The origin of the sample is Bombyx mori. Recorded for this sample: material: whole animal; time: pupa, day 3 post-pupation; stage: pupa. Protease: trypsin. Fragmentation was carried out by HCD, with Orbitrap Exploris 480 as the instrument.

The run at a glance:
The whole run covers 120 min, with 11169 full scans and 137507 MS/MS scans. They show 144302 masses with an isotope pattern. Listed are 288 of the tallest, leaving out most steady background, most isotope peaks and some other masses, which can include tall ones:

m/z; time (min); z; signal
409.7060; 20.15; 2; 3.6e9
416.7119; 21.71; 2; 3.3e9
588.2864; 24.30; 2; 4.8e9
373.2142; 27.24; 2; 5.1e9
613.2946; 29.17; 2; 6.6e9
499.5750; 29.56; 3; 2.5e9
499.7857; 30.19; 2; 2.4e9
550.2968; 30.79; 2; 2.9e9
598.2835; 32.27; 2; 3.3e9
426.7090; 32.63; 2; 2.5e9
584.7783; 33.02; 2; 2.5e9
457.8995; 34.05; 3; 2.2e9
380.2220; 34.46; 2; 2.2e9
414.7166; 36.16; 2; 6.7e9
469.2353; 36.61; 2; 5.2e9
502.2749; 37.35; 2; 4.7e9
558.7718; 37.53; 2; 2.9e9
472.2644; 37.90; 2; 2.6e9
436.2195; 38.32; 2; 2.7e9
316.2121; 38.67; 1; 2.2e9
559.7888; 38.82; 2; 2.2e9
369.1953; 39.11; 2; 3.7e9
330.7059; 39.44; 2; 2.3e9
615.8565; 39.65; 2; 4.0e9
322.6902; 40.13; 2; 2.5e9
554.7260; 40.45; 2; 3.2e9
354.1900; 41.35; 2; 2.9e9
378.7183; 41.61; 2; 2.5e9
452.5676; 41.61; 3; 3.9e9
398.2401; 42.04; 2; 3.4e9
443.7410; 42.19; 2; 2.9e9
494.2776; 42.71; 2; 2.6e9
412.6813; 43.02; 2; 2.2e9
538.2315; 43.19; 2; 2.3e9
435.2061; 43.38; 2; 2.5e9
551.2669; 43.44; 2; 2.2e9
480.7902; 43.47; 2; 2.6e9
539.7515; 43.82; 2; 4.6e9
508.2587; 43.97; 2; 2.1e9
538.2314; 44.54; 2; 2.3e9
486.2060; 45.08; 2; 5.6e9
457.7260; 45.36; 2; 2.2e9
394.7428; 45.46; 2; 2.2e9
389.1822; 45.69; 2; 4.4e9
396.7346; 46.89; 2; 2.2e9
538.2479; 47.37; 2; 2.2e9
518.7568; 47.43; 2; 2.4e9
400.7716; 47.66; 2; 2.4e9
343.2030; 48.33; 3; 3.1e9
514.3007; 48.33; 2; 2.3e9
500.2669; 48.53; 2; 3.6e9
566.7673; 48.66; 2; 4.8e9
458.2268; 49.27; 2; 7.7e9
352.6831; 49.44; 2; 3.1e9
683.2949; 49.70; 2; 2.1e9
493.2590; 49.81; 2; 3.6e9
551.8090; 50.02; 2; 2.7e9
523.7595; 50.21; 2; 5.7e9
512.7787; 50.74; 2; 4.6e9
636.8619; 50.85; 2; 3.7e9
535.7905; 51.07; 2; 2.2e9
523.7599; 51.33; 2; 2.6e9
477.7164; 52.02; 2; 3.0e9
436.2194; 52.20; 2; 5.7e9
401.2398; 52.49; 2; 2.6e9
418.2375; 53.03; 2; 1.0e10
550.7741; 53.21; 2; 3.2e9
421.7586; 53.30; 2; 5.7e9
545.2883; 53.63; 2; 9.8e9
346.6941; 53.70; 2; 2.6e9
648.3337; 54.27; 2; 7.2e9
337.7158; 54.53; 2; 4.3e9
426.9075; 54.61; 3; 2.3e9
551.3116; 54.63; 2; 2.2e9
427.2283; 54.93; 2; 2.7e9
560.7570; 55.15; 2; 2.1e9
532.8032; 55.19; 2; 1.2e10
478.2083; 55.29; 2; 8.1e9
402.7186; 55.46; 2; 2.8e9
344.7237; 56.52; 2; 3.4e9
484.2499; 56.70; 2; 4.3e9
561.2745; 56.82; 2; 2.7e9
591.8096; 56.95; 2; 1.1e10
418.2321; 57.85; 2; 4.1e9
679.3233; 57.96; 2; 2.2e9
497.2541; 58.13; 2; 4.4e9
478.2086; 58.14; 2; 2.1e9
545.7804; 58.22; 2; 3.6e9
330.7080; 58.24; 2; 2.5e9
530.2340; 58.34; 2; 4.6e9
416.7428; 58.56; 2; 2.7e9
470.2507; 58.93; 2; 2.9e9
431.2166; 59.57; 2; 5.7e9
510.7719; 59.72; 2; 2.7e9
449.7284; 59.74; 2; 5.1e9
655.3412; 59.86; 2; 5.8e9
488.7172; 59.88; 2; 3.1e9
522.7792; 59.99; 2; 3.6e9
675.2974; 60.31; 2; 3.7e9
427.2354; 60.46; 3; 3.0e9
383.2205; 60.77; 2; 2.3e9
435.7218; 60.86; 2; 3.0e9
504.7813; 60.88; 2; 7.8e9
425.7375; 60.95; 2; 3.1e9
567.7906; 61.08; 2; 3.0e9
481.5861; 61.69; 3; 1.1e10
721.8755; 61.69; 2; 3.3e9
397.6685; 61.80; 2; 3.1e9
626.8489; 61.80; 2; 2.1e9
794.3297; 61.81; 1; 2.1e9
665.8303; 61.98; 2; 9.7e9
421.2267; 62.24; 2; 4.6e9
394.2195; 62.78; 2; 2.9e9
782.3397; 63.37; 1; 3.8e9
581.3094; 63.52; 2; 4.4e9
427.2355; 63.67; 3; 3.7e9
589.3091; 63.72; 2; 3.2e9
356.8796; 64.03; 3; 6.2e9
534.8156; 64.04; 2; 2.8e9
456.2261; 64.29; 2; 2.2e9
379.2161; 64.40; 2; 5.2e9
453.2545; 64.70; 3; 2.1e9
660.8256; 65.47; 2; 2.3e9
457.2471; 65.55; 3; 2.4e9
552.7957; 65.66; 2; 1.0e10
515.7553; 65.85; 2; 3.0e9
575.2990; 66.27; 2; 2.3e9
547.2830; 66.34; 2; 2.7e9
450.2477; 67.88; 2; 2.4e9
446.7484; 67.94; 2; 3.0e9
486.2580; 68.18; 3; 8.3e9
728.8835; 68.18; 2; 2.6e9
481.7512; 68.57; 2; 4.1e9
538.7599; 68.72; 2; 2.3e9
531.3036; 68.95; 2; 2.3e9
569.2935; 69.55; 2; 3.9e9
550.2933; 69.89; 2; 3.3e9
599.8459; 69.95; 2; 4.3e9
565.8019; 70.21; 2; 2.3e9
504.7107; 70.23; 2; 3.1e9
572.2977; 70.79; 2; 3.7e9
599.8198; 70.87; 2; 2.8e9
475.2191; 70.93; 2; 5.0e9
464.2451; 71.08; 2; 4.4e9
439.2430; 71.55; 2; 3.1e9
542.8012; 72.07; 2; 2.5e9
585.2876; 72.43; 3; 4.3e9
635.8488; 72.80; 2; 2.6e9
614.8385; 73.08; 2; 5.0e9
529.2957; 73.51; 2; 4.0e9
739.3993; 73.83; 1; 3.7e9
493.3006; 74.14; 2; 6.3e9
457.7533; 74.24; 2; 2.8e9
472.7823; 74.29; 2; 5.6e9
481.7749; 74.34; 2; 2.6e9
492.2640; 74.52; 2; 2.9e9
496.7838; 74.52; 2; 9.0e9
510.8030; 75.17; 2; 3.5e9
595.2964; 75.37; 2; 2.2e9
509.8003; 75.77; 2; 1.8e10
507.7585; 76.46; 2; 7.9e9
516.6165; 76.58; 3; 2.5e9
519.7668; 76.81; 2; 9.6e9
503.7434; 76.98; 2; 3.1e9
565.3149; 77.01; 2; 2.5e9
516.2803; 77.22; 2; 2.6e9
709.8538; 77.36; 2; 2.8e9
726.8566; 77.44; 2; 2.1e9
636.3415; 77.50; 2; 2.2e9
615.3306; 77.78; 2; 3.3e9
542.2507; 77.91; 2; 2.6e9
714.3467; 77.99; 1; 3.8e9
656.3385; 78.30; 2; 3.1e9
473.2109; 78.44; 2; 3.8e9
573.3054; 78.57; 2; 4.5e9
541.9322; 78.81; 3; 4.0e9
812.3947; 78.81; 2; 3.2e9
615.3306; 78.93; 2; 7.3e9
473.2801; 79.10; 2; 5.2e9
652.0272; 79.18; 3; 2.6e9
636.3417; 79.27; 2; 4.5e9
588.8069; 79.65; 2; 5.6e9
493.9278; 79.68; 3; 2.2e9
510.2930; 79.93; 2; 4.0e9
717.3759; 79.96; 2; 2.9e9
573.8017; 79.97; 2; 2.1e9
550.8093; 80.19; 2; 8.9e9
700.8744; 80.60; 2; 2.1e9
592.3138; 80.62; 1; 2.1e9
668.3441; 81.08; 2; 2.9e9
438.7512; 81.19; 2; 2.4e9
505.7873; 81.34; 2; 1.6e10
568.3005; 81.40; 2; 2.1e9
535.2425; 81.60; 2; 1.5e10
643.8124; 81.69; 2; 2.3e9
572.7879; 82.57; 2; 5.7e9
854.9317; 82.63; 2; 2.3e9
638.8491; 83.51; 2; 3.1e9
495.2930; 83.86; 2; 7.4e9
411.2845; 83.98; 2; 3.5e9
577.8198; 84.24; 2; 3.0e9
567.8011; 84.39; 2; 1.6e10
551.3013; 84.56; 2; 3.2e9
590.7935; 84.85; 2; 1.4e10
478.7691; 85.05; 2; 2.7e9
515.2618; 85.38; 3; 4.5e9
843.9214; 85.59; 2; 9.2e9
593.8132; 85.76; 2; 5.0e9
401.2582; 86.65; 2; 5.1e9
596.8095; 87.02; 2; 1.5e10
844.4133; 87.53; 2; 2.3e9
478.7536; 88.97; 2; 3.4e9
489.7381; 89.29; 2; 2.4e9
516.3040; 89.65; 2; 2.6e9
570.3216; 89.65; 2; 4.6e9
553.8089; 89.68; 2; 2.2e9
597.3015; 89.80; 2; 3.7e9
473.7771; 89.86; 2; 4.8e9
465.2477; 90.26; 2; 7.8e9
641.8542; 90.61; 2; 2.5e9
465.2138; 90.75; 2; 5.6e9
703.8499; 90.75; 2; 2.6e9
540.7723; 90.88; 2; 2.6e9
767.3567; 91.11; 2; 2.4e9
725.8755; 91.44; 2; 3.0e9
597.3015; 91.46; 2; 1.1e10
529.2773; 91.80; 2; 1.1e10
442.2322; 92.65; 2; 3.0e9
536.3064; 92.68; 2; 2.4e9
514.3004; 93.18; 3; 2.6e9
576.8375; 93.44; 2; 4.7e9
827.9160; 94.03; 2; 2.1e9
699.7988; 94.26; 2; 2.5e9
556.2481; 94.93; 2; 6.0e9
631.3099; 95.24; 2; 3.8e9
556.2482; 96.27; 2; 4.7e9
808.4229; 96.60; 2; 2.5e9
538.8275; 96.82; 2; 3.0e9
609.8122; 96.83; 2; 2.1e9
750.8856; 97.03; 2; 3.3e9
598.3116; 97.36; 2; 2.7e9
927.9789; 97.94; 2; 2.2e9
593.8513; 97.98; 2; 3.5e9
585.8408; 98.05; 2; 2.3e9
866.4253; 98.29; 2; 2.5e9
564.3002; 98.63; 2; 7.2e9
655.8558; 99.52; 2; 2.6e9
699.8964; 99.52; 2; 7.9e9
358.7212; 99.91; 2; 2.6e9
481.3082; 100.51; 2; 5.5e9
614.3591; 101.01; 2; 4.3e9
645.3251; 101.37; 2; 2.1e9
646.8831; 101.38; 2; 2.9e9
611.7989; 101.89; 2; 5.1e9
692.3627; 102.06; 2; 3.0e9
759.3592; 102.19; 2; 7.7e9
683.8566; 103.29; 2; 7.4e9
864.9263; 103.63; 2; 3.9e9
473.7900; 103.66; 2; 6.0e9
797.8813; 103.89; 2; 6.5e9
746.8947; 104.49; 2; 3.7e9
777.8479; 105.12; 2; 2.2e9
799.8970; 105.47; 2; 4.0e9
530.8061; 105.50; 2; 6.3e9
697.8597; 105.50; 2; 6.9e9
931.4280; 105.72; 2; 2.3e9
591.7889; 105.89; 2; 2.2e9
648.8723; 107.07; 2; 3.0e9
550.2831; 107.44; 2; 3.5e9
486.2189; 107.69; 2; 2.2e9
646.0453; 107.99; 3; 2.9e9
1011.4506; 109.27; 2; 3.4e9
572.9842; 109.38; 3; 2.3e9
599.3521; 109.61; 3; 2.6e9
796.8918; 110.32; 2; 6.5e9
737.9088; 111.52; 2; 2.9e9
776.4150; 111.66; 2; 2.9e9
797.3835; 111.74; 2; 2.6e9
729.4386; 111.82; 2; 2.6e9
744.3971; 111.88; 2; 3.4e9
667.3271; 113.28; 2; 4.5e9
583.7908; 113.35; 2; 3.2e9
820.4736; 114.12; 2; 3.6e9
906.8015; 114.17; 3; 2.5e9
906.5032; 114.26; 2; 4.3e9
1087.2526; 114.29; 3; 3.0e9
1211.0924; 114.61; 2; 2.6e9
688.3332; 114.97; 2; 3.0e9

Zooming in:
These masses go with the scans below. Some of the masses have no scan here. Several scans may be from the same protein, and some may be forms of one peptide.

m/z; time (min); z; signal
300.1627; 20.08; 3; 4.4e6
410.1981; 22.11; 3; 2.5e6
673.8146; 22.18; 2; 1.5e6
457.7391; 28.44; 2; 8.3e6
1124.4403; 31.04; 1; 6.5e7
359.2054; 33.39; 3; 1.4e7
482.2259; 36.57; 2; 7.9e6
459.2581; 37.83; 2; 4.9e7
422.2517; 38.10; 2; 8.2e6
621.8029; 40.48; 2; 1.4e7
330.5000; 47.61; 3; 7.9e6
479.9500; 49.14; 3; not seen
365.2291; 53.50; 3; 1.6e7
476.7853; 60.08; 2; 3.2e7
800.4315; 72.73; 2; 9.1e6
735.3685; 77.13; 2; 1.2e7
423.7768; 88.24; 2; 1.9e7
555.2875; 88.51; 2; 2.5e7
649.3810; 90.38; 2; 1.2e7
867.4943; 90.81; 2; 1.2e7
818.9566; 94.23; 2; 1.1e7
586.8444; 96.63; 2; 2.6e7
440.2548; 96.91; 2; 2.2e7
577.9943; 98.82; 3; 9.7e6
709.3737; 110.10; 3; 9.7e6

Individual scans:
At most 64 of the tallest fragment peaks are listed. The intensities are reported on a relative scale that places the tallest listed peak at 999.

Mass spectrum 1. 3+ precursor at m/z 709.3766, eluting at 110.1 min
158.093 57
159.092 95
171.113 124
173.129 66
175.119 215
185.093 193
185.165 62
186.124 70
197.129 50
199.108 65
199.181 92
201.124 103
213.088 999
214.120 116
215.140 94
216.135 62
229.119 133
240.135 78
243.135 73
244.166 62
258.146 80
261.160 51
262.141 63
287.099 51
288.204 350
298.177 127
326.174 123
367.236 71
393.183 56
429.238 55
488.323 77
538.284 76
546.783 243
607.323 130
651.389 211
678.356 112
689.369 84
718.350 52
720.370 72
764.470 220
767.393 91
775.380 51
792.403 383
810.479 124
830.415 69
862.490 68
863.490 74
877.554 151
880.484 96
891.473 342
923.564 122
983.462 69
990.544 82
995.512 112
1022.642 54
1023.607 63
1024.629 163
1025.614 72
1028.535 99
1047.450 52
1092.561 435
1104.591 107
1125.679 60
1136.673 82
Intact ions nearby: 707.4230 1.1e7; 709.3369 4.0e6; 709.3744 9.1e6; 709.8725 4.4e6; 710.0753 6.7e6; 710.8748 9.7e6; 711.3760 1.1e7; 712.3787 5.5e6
Proposed sequence: LEKDDASNQTFLLYSLLR (confidence 0.99)
Ion assignments: y1 (175.119), y2 (288.204), y4 (488.323), y5 (651.389), y6 (764.470), y7 (877.554), y8 (1024.629), y9 (1125.679), b2 (243.135), y1-NH3 (158.093), a2 (215.140)

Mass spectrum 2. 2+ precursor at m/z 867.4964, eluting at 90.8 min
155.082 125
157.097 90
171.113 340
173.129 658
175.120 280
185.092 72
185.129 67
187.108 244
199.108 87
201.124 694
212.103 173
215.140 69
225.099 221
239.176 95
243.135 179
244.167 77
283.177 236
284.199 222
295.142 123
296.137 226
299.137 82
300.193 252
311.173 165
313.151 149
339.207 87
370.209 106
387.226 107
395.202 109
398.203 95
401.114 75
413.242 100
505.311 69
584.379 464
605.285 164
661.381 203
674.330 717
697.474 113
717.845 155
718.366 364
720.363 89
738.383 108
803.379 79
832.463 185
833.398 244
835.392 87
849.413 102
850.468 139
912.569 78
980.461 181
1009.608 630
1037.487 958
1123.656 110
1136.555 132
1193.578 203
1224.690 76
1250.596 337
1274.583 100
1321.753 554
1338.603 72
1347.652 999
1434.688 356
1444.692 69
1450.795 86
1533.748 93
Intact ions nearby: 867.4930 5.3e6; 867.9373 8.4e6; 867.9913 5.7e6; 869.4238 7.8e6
Proposed sequence: VAIEPTNPSQLPQLVK (confidence 0.99)
Ion assignments: y5 (584.379), y6 (697.474), y8 (912.569), y9 (1009.608), y9^2 (505.311), y10 (1123.656), y11 (1224.690), y12 (1321.753), y12^2 (661.381), y13 (1450.795), b2 (171.113), b3 (284.199), b4 (413.242), internal PTN-H2O (295.142), internal NPS (299.137), internal PTN (313.151), internal QLP (339.207)
Likely co-fragmented peptide: SIVSPGGVGFDINC(cam)GVR/2 at m/z 867.44, with y1 (175.120), b2 (201.124), b3 (300.193), b4 (387.226), y5 (605.285), y6 (718.366), y7 (833.398), y9 (1037.487), y10 (1136.555), y11 (1193.578), y12 (1250.596), y13 (1347.652), y14 (1434.688), y15 (1533.748)

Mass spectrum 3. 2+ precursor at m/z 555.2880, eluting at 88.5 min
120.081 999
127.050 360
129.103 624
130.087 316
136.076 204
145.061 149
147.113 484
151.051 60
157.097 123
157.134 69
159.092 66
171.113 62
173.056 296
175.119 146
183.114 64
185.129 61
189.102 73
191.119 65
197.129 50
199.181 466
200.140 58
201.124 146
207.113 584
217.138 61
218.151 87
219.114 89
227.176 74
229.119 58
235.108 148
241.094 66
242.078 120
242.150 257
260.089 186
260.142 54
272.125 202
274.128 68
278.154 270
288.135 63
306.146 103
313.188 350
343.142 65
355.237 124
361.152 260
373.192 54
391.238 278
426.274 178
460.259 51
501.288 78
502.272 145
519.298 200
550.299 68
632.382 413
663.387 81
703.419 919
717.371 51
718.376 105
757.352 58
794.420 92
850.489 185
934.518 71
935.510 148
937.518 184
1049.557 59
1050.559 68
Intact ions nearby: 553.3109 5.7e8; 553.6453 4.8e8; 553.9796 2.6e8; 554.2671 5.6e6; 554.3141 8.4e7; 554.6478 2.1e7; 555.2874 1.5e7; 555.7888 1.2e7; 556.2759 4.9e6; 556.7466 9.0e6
Proposed sequence: GDSFALQLMK (confidence 0.99)
Ion assignments: y1 (147.113), y2 (278.154), y3 (391.238), y4 (519.298), y5 (632.382), y6 (703.419), y7 (850.489), y8 (937.518), b2 (173.056), b3 (260.089), y1-H2O (129.103), y1-NH3 (130.087), y2-H2O (260.142), y4-H2O (501.288), y4-NH3 (502.272), y8-H2O^2 (460.259), b3-H2O (242.078), a2 (145.061), internal AL-CO (157.134), internal AL (185.129), internal FA-CO (191.119), internal SF-CO (207.113), internal FA (219.114), internal SF (235.108), internal LQ (242.150), internal SFA-H2O (288.135), internal SFA (306.146), internal ALQ (313.188), internal LQL (355.237), internal QLM (373.192), internal ALQL (426.274), Imm-F (120.081)

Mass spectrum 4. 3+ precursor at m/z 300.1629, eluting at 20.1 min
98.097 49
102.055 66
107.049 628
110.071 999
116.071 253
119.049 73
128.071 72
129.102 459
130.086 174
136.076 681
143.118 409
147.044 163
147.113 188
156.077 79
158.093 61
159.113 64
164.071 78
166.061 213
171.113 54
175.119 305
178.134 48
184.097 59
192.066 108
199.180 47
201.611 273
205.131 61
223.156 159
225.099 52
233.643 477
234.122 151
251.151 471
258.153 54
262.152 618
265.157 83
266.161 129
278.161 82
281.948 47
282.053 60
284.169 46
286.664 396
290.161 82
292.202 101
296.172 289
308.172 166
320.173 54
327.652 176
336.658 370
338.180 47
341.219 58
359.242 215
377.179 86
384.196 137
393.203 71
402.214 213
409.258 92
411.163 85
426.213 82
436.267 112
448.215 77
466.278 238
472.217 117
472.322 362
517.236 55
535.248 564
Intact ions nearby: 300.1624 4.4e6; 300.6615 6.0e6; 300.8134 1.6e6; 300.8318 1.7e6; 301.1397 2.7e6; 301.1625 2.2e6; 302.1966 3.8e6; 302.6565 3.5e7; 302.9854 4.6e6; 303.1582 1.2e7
Proposed sequence: LLHSADSR (confidence 0.99)
Ion assignments: y1 (175.119), y2 (262.152), y3 (377.179), y4 (448.215), y5 (535.248), y6^2 (336.658), y7^2 (393.203), y1-NH3 (158.093), y5-H2O (517.236), y6-H2O^2 (327.652), y7-H2O^2 (384.196), a2 (199.180), internal LHS-H2O (320.173), internal LHS (338.180), internal HSAD (411.163), Imm-H (110.071)

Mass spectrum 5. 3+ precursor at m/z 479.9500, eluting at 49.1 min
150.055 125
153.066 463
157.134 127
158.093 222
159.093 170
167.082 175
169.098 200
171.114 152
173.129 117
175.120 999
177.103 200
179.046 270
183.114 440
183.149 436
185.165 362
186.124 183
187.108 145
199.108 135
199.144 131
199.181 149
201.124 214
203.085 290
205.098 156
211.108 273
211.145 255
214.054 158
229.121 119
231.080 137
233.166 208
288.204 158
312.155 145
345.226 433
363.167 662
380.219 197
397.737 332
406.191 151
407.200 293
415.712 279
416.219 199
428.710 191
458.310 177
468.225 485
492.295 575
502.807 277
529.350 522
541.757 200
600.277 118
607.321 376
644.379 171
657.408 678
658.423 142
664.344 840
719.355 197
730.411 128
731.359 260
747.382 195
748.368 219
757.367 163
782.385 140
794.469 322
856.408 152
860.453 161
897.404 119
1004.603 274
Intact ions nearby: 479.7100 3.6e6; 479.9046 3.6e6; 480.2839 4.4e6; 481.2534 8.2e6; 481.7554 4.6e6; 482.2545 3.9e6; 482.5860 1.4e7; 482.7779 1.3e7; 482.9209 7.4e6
Proposed sequence: KGFTPLHQAVIAR (confidence 0.98)
Ion assignments: y1 (175.120), y4 (458.310), y5 (529.350), y6 (657.408), y7 (794.469), y7^2 (397.737), y9 (1004.603), y9^2 (502.807), b2 (186.124), b6 (644.379), y1-NH3 (158.093), b2-NH3 (169.098)

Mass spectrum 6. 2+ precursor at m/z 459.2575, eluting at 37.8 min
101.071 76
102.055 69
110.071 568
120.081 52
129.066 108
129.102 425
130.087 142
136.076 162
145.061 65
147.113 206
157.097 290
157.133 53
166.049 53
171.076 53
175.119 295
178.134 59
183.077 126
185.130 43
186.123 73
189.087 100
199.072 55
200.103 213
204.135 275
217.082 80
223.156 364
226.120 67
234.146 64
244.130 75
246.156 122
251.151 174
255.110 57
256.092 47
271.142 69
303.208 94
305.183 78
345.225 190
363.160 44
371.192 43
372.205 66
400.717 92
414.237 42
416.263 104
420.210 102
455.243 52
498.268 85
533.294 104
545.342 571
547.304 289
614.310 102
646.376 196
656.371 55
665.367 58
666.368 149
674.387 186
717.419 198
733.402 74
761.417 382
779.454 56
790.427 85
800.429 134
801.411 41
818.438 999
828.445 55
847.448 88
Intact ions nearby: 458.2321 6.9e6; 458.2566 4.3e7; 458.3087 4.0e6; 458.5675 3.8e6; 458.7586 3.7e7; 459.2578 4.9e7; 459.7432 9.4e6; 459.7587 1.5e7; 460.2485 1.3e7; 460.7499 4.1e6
Proposed sequence: VGSESIVAR (confidence 0.98)
Ion assignments: y1 (175.119), y2 (246.156), y3 (345.225), y5 (545.342), y6 (674.387), y7 (761.417), y8 (818.438), b2 (157.097), b3 (244.130), y6-H2O (656.371), y7-H2O^2 (372.205), y8-H2O (800.429), y8-NH3 (801.411), y8-H2O^2 (400.717), b3-H2O (226.120), a2 (129.102), internal GS (145.061), internal SE-CO (189.087), internal SE-H2O (199.072), internal SE (217.082), Imm-E (102.055)
Likely co-fragmented peptide: AGGSVMIQR/2 at m/z 459.75, with b2 (129.066), y3 (416.263), y4 (547.304), y5 (646.376), y6 (733.402), y7 (790.427), y8 (847.448)

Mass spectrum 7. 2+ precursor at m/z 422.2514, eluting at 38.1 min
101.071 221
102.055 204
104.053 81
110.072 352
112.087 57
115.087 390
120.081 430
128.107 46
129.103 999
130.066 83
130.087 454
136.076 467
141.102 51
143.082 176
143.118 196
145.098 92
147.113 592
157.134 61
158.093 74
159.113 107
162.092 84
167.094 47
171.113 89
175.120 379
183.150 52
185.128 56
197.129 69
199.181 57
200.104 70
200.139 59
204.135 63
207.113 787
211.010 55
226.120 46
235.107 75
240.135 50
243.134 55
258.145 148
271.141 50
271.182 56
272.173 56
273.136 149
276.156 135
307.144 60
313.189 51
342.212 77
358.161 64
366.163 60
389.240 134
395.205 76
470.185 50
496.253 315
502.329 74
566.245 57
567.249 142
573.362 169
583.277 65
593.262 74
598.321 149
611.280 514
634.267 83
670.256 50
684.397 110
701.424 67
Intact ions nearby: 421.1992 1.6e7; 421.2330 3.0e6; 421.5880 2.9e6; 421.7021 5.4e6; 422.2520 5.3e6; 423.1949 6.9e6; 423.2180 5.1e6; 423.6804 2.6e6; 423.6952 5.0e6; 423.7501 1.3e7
Proposed sequence: AAQAILEK (confidence 0.99)
Ion assignments: y1 (147.113), y2 (276.156), y3 (389.240), y4 (502.329), y5 (573.362), y6 (701.424), b2 (143.082), b3 (271.141), y1-H2O (129.103), y1-NH3 (130.087), y2-H2O (258.145), y6-NH3 (684.397), y6-H2O^2 (342.212), a2 (115.087), internal QAI (313.189), Imm-Q (101.071), Imm-E (102.055)

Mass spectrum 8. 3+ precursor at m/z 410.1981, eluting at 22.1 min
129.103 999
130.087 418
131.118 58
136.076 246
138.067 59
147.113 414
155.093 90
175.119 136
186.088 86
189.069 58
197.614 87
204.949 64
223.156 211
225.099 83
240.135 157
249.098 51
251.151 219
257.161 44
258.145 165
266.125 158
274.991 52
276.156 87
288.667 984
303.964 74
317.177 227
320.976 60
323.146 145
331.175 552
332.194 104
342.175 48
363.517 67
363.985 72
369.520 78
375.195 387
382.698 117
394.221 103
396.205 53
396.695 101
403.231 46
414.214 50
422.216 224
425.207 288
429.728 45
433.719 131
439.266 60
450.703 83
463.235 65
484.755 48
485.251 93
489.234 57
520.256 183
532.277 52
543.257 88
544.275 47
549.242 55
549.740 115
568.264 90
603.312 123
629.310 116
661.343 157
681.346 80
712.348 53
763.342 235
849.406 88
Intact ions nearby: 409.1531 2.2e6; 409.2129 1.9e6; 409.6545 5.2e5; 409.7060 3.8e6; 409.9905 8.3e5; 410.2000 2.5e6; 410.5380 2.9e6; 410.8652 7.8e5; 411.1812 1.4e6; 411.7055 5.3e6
Proposed sequence: LQSHC(cam)AEVER (confidence 0.90)
Ion assignments: y1 (175.119), y3 (403.231), y4 (532.277), y5 (603.312), y6 (763.342), y7^2 (450.703), y9-H2O^2 (549.242), y9-NH3^2 (549.740)

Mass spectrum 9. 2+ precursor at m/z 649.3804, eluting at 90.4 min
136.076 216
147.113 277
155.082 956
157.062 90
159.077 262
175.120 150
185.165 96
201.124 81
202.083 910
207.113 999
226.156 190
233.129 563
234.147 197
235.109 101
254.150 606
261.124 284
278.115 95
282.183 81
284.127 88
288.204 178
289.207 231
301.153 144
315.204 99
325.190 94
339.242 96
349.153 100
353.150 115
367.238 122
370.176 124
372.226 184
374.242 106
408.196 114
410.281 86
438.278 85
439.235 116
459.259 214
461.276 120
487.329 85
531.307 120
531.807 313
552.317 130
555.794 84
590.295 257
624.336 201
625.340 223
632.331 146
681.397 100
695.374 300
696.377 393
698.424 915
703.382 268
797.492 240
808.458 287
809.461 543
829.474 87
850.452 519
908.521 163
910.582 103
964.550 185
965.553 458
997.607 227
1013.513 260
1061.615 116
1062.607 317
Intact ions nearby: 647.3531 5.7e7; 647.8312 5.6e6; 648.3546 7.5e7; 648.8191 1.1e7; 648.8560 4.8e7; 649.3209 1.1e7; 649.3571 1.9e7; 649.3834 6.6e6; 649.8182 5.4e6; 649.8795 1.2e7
Proposed sequence: SNVSLVPNLNLK (confidence 0.99)
Ion assignments: y1 (147.113), y3 (374.242), y4 (487.329), y6 (698.424), y7 (797.492), y8 (910.582), y9 (997.607), b2 (202.083), b3 (301.153), y6-NH3 (681.397), b3-NH3 (284.127), b4-H2O (370.176), internal PNL (325.190), internal PNLN (439.235), internal PNLNL (552.317)
Likely co-fragmented peptide: SFPGVLAYNISK/2 at m/z 648.35, with y2 (234.147), b2 (235.109), y4 (461.276), y5 (624.336), y6 (695.374), y7 (808.458), y9 (964.550)

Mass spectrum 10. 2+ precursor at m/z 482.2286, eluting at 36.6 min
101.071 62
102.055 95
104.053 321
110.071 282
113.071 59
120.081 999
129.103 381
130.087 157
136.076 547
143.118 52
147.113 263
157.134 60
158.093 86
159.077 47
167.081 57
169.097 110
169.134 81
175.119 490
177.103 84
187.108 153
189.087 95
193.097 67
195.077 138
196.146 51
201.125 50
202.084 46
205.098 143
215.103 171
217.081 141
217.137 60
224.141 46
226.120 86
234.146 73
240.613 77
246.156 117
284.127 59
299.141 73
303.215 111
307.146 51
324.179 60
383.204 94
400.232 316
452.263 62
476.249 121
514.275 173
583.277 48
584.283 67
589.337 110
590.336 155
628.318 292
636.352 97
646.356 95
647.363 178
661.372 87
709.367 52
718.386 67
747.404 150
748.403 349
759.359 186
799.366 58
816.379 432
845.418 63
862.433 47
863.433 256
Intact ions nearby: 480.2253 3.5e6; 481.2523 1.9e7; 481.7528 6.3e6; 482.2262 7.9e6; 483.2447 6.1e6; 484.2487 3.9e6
Proposed sequence: FGMNNPQR (confidence 0.99)
Ion assignments: y1 (175.119), y3 (400.232), y4 (514.275), y5 (628.318), y6 (759.359), y7 (816.379), b2 (205.098), y1-NH3 (158.093), y3-NH3 (383.204), a2 (177.103), Imm-Q (101.071), Imm-M (104.053), Imm-F (120.081)

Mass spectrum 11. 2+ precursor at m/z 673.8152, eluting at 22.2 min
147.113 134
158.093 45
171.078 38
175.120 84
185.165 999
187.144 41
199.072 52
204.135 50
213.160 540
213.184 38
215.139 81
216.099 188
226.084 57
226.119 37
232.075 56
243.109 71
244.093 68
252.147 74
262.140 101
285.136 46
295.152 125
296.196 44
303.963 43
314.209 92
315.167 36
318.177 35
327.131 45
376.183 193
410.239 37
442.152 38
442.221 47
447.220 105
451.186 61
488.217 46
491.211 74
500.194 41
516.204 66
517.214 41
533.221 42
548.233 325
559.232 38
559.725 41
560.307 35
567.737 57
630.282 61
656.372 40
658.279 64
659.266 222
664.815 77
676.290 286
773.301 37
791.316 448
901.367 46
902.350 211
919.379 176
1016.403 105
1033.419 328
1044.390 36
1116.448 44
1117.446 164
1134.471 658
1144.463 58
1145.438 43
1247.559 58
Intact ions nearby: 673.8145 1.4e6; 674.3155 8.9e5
Proposed sequence: VLTNQDQGDNDK (confidence 0.99)
Ion assignments: y1 (147.113), y2 (262.140), y3 (376.183), y4 (491.211), y5 (548.233), y6 (676.290), y7 (791.316), y8 (919.379), y9 (1033.419), y9^2 (517.214), y10 (1134.471), y10^2 (567.737), y11 (1247.559), b2 (213.160), b3 (314.209), y6-H2O (658.279), y6-NH3 (659.266), y7-H2O (773.301), y8-H2O (901.367), y8-NH3 (902.350), y8-H2O^2 (451.186), y9-NH3 (1016.403), y10-H2O (1116.448), y10-NH3 (1117.446), b3-H2O (296.196), b4-H2O (410.239), a2 (185.165), precursor-H2O^2 (664.815), internal LT-CO (187.144), internal LT (215.139), internal TN (216.099), internal NQ (243.109), internal QD (244.093)

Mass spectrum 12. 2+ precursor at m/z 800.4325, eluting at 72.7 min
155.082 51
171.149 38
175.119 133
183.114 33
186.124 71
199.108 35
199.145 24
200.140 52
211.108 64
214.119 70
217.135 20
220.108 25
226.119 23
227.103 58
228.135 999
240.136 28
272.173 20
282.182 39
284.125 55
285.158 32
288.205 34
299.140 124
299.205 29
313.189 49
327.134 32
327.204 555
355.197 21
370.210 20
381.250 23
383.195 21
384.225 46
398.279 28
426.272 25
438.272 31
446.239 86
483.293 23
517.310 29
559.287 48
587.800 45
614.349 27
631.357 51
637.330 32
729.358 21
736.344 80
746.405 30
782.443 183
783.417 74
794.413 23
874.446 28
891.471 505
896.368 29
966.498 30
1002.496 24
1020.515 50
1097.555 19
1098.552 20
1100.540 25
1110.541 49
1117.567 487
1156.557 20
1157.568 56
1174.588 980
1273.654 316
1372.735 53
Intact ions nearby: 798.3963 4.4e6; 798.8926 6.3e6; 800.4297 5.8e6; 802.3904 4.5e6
Proposed sequence: INVVGPEPYNTQIR (confidence 0.99)
Ion assignments: y1 (175.119), y2 (288.205), y4 (517.310), y5 (631.357), y6 (794.413), y7 (891.471), y7^2 (446.239), y8 (1020.515), y9 (1117.567), y9^2 (559.287), y10 (1174.588), y10^2 (587.800), y11 (1273.654), y11^2 (637.330), y12 (1372.735), b2 (228.135), b3 (327.204), b4 (426.272), b5 (483.293), y7-NH3 (874.446), y8-H2O (1002.496), y9-NH3 (1100.540), y10-NH3 (1157.568), b2-NH3 (211.108), a2 (200.140), a3 (299.205), a4 (398.279), internal GP (155.082), internal VV-CO (171.149), internal NV-CO (186.124), internal PE-CO (199.108), internal VV (199.145), internal NV (214.119), internal PE (227.103), internal GPE (284.125), internal NVV (313.189), internal NVVG (370.210), internal VGPE (383.195)

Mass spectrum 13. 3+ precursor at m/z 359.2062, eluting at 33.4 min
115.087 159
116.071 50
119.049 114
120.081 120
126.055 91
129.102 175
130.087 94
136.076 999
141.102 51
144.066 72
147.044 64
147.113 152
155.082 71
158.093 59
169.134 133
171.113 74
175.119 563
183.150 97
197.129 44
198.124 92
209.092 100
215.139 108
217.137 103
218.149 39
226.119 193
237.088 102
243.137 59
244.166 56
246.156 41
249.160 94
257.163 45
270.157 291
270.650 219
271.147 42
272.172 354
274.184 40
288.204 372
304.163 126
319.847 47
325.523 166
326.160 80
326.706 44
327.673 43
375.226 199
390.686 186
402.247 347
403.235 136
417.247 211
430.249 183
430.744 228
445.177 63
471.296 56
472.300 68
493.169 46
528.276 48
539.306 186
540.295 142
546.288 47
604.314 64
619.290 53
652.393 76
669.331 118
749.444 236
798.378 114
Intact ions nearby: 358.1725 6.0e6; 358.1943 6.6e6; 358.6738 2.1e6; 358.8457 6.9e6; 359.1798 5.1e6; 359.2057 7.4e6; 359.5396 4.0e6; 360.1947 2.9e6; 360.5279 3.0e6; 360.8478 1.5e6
Proposed sequence: TPQPLHGAVR (confidence 0.99)
Ion assignments: y1 (175.119), y4 (402.247), y5 (539.306), y5^2 (270.157), y6 (652.393), y7 (749.444), y7^2 (375.226), y9^3 (325.523), y1-NH3 (158.093), y2-NH3 (257.163), y8-NH3^2 (430.744), a2 (171.113)

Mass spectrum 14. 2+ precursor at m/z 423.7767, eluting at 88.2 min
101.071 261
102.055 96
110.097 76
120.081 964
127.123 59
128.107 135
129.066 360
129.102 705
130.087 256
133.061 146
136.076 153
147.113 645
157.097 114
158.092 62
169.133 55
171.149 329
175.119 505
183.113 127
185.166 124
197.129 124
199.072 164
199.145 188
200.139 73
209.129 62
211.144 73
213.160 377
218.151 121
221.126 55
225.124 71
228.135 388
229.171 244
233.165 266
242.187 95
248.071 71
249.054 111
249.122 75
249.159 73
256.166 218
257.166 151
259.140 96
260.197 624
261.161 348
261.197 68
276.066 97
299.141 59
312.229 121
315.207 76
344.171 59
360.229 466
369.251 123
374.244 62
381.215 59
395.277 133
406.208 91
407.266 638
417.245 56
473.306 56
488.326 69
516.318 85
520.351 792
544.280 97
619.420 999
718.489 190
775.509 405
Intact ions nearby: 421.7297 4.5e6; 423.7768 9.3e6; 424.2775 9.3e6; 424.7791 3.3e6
Proposed sequence: AGVVLFLK (confidence 0.99)
Ion assignments: y1 (147.113), y2 (260.197), y3 (407.266), y4 (520.351), y5 (619.420), y6 (718.489), y7 (775.509), b2 (129.066), b3 (228.135), y1-H2O (129.102), y1-NH3 (130.087), y2-H2O (242.187), a2 (101.071), a3 (200.139), internal GV (157.097), internal VV-CO (171.149), internal VL-CO (185.166), internal VV (199.145), internal VL (213.160), internal LF-CO (233.165), internal GVV (256.166), internal LF (261.161), internal VVL (312.229), internal VLF (360.229), internal GVVL (369.251), internal LFL (374.244), Imm-F (120.081)

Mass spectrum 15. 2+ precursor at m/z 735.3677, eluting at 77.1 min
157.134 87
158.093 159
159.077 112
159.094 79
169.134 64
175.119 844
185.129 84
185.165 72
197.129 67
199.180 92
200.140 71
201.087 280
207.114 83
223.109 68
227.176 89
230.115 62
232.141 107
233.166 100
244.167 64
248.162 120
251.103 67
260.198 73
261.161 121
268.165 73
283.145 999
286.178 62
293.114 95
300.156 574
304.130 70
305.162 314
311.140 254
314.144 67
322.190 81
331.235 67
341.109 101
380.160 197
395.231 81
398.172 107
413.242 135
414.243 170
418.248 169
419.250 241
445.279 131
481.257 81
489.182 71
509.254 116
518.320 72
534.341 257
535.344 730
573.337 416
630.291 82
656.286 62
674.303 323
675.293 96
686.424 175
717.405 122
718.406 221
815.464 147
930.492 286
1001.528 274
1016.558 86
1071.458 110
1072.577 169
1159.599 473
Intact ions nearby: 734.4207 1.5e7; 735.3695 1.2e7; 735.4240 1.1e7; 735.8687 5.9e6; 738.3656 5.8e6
Proposed sequence: FYSAADEIGANALK (confidence 0.99)
Ion assignments: y2 (260.198), y3 (331.235), y4 (445.279), y6 (573.337), y7 (686.424), y8 (815.464), y9 (930.492), y10 (1001.528), y11 (1072.577), y12 (1159.599), b2 (311.140), b3 (398.172), b3-H2O (380.160), a2 (283.145), internal SAA (230.115), internal EIG (300.156)

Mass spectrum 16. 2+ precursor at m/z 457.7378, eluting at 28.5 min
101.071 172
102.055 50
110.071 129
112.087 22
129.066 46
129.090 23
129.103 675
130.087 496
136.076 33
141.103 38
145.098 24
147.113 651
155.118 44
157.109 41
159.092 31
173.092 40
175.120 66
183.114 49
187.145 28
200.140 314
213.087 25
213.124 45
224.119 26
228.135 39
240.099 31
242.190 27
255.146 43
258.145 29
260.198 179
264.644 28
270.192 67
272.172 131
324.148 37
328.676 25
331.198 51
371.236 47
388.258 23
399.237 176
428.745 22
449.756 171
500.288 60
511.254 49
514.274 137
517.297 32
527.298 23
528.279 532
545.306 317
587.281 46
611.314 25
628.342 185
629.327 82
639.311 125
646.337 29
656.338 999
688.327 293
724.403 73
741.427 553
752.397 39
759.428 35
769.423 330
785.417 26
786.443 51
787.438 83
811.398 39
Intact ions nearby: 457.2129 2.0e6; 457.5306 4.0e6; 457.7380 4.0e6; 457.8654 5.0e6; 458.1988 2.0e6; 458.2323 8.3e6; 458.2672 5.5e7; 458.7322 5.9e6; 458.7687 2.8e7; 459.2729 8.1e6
Proposed sequence: ERDLEPR (confidence 0.35) or EIREDPR (confidence 0.25)
The fragments do not clearly separate these candidates.
Ion assignments, taking the likeliest candidate: y1 (175.120), y2 (272.172), y5 (629.327), y6 (785.417), y1-H2O (157.109), y2-NH3 (255.146), y5-H2O (611.314), a1 (102.055), Imm-R-NH3 (112.087)

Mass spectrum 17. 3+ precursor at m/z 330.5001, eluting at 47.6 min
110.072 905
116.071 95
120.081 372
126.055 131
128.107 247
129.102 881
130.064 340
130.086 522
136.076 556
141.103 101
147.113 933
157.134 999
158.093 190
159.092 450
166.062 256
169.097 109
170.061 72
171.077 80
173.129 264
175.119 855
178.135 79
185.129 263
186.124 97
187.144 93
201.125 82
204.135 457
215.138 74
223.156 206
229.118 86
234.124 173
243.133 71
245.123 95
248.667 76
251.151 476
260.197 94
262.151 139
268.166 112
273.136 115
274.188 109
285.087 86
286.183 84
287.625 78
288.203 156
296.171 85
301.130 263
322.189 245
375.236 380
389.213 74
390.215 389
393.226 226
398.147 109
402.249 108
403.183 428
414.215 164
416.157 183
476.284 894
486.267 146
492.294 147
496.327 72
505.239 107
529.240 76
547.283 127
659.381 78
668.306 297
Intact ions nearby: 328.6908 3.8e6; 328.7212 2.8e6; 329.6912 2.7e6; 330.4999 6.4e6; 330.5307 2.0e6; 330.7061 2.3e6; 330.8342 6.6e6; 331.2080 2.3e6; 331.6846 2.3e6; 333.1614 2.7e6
Proposed sequence: ALHYDWGK (confidence 0.99)
Ion assignments: y1 (147.113), y2 (204.135), y3 (390.215), y4 (505.239), y5 (668.306), y6^2 (403.183), b2 (185.129), b3 (322.189), y1-H2O (129.102), y1-NH3 (130.086), y2-H2O (186.124), b4-H2O^2 (234.124), a2 (157.134), internal LH-CO (223.156), internal LH (251.151), internal HY-CO (273.136), internal HY (301.130), internal LHY (414.215), internal HYD (416.157), internal LHYD (529.240), Imm-H (110.072), Imm-Y (136.076), Imm-W (159.092)

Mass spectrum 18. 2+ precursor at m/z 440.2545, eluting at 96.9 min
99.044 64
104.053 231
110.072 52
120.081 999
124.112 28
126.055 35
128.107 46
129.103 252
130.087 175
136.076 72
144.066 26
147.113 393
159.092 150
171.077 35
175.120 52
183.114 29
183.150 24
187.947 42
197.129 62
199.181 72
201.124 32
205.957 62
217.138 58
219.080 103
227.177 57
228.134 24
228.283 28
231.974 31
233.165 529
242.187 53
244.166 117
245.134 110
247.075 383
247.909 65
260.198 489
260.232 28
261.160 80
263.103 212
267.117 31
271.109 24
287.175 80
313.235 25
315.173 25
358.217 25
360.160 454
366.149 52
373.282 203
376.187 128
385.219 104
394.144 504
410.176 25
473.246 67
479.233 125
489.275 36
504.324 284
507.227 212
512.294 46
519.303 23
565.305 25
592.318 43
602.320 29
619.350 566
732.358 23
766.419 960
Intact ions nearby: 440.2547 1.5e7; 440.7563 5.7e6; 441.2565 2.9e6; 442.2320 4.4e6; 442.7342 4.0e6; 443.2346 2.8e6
Proposed sequence: IFDMLLK (confidence 0.99)
Ion assignments: y1 (147.113), y2 (260.198), y3 (373.282), y4 (504.324), y5 (619.350), y6 (766.419), b2 (261.160), b3 (376.187), b4 (507.227), y1-H2O (129.103), y1-NH3 (130.087), y2-H2O (242.187), y5-NH3 (602.320), a2 (233.165), a4 (479.233), internal LL-CO (199.181), internal ML-CO (217.138), internal DM-CO (219.080), internal LL (227.177), internal ML (245.134), internal DM (247.075), internal FD (263.103), internal MLL (358.217), internal DML (360.160), internal FDM (394.144), internal DMLL (473.246), Imm-M (104.053), Imm-F (120.081)

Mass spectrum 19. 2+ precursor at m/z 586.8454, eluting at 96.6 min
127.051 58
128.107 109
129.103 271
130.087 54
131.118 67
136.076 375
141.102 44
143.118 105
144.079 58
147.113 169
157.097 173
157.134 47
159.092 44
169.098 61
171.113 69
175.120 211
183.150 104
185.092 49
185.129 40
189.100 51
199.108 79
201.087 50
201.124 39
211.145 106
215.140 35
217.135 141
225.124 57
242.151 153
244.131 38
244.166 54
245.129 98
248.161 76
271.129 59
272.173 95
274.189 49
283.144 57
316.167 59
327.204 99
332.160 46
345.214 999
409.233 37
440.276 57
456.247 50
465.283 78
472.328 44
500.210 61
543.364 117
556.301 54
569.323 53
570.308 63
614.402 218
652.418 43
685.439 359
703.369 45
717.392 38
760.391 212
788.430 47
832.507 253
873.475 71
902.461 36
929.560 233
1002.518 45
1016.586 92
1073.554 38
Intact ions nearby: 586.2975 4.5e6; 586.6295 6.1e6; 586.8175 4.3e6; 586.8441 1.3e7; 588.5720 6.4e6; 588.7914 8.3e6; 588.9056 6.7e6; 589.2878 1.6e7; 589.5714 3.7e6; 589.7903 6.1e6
Proposed sequence: GVSPFAAALIAR (confidence 0.99)
Ion assignments: y1 (175.120), y4 (472.328), y5 (543.364), y6 (614.402), y7 (685.439), y8 (832.507), y9 (929.560), y9^2 (465.283), y10 (1016.586), b2 (157.097), b3 (244.131), a2 (129.103), internal PFA (316.167), internal AAAL (327.204), internal SPF (332.160)

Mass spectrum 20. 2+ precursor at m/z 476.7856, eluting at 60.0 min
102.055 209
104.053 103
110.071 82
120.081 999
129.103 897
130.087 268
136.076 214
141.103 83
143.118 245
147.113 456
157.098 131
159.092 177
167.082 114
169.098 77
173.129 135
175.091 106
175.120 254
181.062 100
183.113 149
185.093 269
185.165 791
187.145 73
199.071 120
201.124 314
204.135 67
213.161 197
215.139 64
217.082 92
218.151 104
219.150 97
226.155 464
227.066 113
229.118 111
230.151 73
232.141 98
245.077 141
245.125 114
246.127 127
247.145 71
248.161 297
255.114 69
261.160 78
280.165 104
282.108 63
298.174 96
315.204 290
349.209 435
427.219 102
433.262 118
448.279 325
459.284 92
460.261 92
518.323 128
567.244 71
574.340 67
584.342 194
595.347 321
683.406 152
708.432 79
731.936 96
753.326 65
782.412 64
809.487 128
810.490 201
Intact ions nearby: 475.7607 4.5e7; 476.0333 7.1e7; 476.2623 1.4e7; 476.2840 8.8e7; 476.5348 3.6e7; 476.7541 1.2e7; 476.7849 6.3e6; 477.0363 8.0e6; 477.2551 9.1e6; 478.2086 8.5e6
Proposed sequence: unidentified

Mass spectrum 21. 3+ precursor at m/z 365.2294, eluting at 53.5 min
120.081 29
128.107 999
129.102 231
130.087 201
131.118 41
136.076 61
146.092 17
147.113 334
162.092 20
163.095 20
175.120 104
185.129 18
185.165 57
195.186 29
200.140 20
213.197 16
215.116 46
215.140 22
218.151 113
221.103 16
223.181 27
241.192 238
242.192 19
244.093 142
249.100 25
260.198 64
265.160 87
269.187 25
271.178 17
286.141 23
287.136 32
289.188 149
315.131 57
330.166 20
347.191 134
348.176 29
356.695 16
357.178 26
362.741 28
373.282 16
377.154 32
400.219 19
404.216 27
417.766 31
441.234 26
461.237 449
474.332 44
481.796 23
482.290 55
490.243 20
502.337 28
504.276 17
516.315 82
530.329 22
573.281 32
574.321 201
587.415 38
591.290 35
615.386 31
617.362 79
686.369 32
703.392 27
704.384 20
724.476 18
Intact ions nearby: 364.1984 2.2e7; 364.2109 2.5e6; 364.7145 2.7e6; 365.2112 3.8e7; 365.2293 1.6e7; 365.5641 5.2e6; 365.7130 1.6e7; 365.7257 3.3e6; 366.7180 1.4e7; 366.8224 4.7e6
Proposed sequence: LQQHLTLLK (confidence 0.99)
Ion assignments: y1 (147.113), y2 (260.198), y3 (373.282), y4 (474.332), y5 (587.415), y6 (724.476), y6^2 (362.741), y1-H2O (129.102), y1-NH3 (130.087), y7-H2O^2 (417.766), y8-H2O^2 (481.796), y8-NH3^2 (482.290), b4-NH3 (490.243), b6-H2O (703.392)

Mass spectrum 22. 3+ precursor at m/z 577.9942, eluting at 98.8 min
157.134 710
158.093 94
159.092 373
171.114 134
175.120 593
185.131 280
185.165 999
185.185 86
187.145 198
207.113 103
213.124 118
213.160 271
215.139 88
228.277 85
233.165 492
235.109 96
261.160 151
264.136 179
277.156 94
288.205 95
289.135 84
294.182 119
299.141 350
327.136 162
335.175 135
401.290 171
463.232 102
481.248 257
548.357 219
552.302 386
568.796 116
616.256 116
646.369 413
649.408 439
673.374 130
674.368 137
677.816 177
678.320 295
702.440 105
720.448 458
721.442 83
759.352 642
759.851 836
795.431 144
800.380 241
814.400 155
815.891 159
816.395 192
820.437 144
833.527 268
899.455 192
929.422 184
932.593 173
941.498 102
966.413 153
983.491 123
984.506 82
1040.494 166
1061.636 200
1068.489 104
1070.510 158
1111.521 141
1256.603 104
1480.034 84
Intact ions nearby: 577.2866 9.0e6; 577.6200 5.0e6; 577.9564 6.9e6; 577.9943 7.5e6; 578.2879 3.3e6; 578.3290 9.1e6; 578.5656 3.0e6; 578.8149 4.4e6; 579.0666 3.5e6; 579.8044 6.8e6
Proposed sequence: AIDENKEVLATFLIR (confidence 0.99)
Ion assignments: y1 (175.120), y2 (288.205), y3 (401.290), y4 (548.357), y5 (649.408), y6 (720.448), y7 (833.527), y8 (932.593), y9 (1061.636), b2 (185.131), b7 (800.380), b8 (899.455), y1-NH3 (158.093), y6-H2O (702.440), a2 (157.134)

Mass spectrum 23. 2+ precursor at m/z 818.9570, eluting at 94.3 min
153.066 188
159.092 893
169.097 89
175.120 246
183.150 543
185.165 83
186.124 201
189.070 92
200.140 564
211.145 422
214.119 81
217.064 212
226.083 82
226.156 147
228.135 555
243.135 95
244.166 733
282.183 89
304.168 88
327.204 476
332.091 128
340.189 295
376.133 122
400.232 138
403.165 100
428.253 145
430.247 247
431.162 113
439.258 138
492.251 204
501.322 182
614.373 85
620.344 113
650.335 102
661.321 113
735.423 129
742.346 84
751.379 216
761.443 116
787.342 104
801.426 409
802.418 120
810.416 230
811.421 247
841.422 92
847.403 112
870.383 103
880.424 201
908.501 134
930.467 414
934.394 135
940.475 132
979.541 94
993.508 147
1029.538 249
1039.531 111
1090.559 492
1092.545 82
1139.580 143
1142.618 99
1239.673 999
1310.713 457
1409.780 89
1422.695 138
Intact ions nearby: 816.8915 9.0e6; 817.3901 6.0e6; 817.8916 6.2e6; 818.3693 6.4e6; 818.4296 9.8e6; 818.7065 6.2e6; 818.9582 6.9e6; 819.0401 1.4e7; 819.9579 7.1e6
Proposed sequence: NLVAPLVEGGADINVR (confidence 0.99)
Ion assignments: y1 (175.120), y8 (801.426), y9 (930.467), y10 (1029.538), y11 (1142.618), y12 (1239.673), y12^2 (620.344), y13 (1310.713), y14 (1409.780), b2 (228.135), b3 (327.204), a2 (200.140), internal APL (282.183), internal PLVE (439.258)

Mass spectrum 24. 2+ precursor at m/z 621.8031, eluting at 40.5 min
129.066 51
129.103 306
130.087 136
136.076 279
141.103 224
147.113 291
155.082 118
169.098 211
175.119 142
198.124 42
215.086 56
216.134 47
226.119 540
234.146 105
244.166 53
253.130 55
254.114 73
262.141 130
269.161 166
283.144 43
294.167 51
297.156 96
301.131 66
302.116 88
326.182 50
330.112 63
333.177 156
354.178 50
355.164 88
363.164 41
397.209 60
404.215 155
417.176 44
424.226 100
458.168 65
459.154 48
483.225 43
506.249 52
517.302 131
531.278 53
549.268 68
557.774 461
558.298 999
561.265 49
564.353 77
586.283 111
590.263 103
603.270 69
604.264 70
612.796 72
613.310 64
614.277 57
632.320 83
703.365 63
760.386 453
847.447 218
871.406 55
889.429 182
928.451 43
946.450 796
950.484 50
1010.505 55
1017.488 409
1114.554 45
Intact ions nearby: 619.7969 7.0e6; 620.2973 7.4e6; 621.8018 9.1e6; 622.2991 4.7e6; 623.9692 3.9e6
Proposed sequence: AGPAGEGADLAADK (confidence 0.99)
Ion assignments: y1 (147.113), y2 (262.141), y3 (333.177), y4 (404.215), y5 (517.302), y7 (703.365), y8 (760.386), y9 (889.429), y10 (946.450), y11 (1017.488), y12^2 (557.774), y13^2 (586.283), b2 (129.066), b3 (226.119), b4 (297.156), b5 (354.178), b6 (483.225), y1-H2O (129.103), y1-NH3 (130.087), a3 (198.124), a4 (269.161), a5 (326.182), precursor-H2O^2 (612.796), internal PA-CO (141.103), internal GP (155.082), internal PA (169.098), internal PAGE (355.164)
Likely co-fragmented peptide: HRPDLIDYSK/2 at m/z 622.33, with y2 (234.146), b2 (294.167), y3 (397.209), b4 (506.249), b7 (847.447), y8 (950.484), b8 (1010.505)

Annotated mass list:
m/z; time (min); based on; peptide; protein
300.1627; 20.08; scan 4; LLHSADSR; mannose-6-phosphate isomerase (A0A8R2AK72)
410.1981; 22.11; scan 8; LQSHC(cam)AEVER; Rabankyrin-5 (A0A8R2R314)
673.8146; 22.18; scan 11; VLTNQDQGDNDK; mannose-6-phosphate isomerase (A0A8R2AK72)
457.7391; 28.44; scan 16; ERDLEPR (only a guess); -
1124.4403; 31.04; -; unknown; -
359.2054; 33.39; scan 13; TPQPLHGAVR; Rabankyrin-5 (A0A8R2R314)
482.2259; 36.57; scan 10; FGMNNPQR; Rabankyrin-5 (A0A8R2R314)
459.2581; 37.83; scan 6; VGSESIVAR; mannose-6-phosphate isomerase (A0A8R2AK72)
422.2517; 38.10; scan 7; AAQAILEK; Rabankyrin-5 (A0A8R2R314)
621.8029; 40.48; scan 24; AGPAGEGADLAADK; Rabankyrin-5 (A0A8R2R314)
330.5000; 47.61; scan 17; ALHYDWGK; mannose-6-phosphate isomerase (A0A8R2AK72)
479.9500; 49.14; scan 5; KGFTPLHQAVIAR; Rabankyrin-5 (A0A8R2R314)
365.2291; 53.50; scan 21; LQQHLTLLK; Rabankyrin-5 (A0A8R2R314)
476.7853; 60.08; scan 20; unknown; -
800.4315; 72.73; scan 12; INVVGPEPYNTQIR; mannose-6-phosphate isomerase (A0A8R2AK72)
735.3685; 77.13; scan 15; FYSAADEIGANALK; Rabankyrin-5 (A0A8R2R314)
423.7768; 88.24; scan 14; AGVVLFLK; mannose-6-phosphate isomerase (A0A8R2AK72)
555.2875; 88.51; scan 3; GDSFALQLMK; Rabankyrin-5 (A0A8R2R314)
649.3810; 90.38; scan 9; SNVSLVPNLNLK; Rabankyrin-5 (A0A8R2R314)
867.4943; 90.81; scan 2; VAIEPTNPSQLPQLVK; Elongation factor-like 1 (A0A8R2C7Q5)
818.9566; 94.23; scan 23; NLVAPLVEGGADINVR; Rabankyrin-5 (A0A8R2R314)
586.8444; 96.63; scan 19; GVSPFAAALIAR; Rabankyrin-5 (A0A8R2R314)
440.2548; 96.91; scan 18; IFDMLLK; Rabankyrin-5 (A0A8R2R314)
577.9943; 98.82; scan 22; AIDENKEVLATFLIR; Rabankyrin-5 (A0A8R2R314)
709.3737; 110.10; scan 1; LEKDDASNQTFLLYSLLR; mannose-6-phosphate isomerase (A0A8R2AK72)

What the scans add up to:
- Scans 1, 4, 6, 11, 12, 14 and 17: 7 peptides of mannose-6-phosphate isomerase (101739279, A0A8R2AK72). These scans cover residues 7-31, 170-181, 209-226, 335-348 and 373-380 of its 404 residues.
- Scans 3, 5, 7, 8, 9, 10, 13, 15, 18, 19, 21, 22, 23 and 24: 14 peptides of Rabankyrin-5 (A0A8R2R314). These scans cover residues 9-17, 23-32, 130-139, 169-182, 217-226, 365-377, 381-387, 589-600, 637-652, 766-780, 791-804, 871-882, 886-893 and 1181-1188 of its 1202 residues.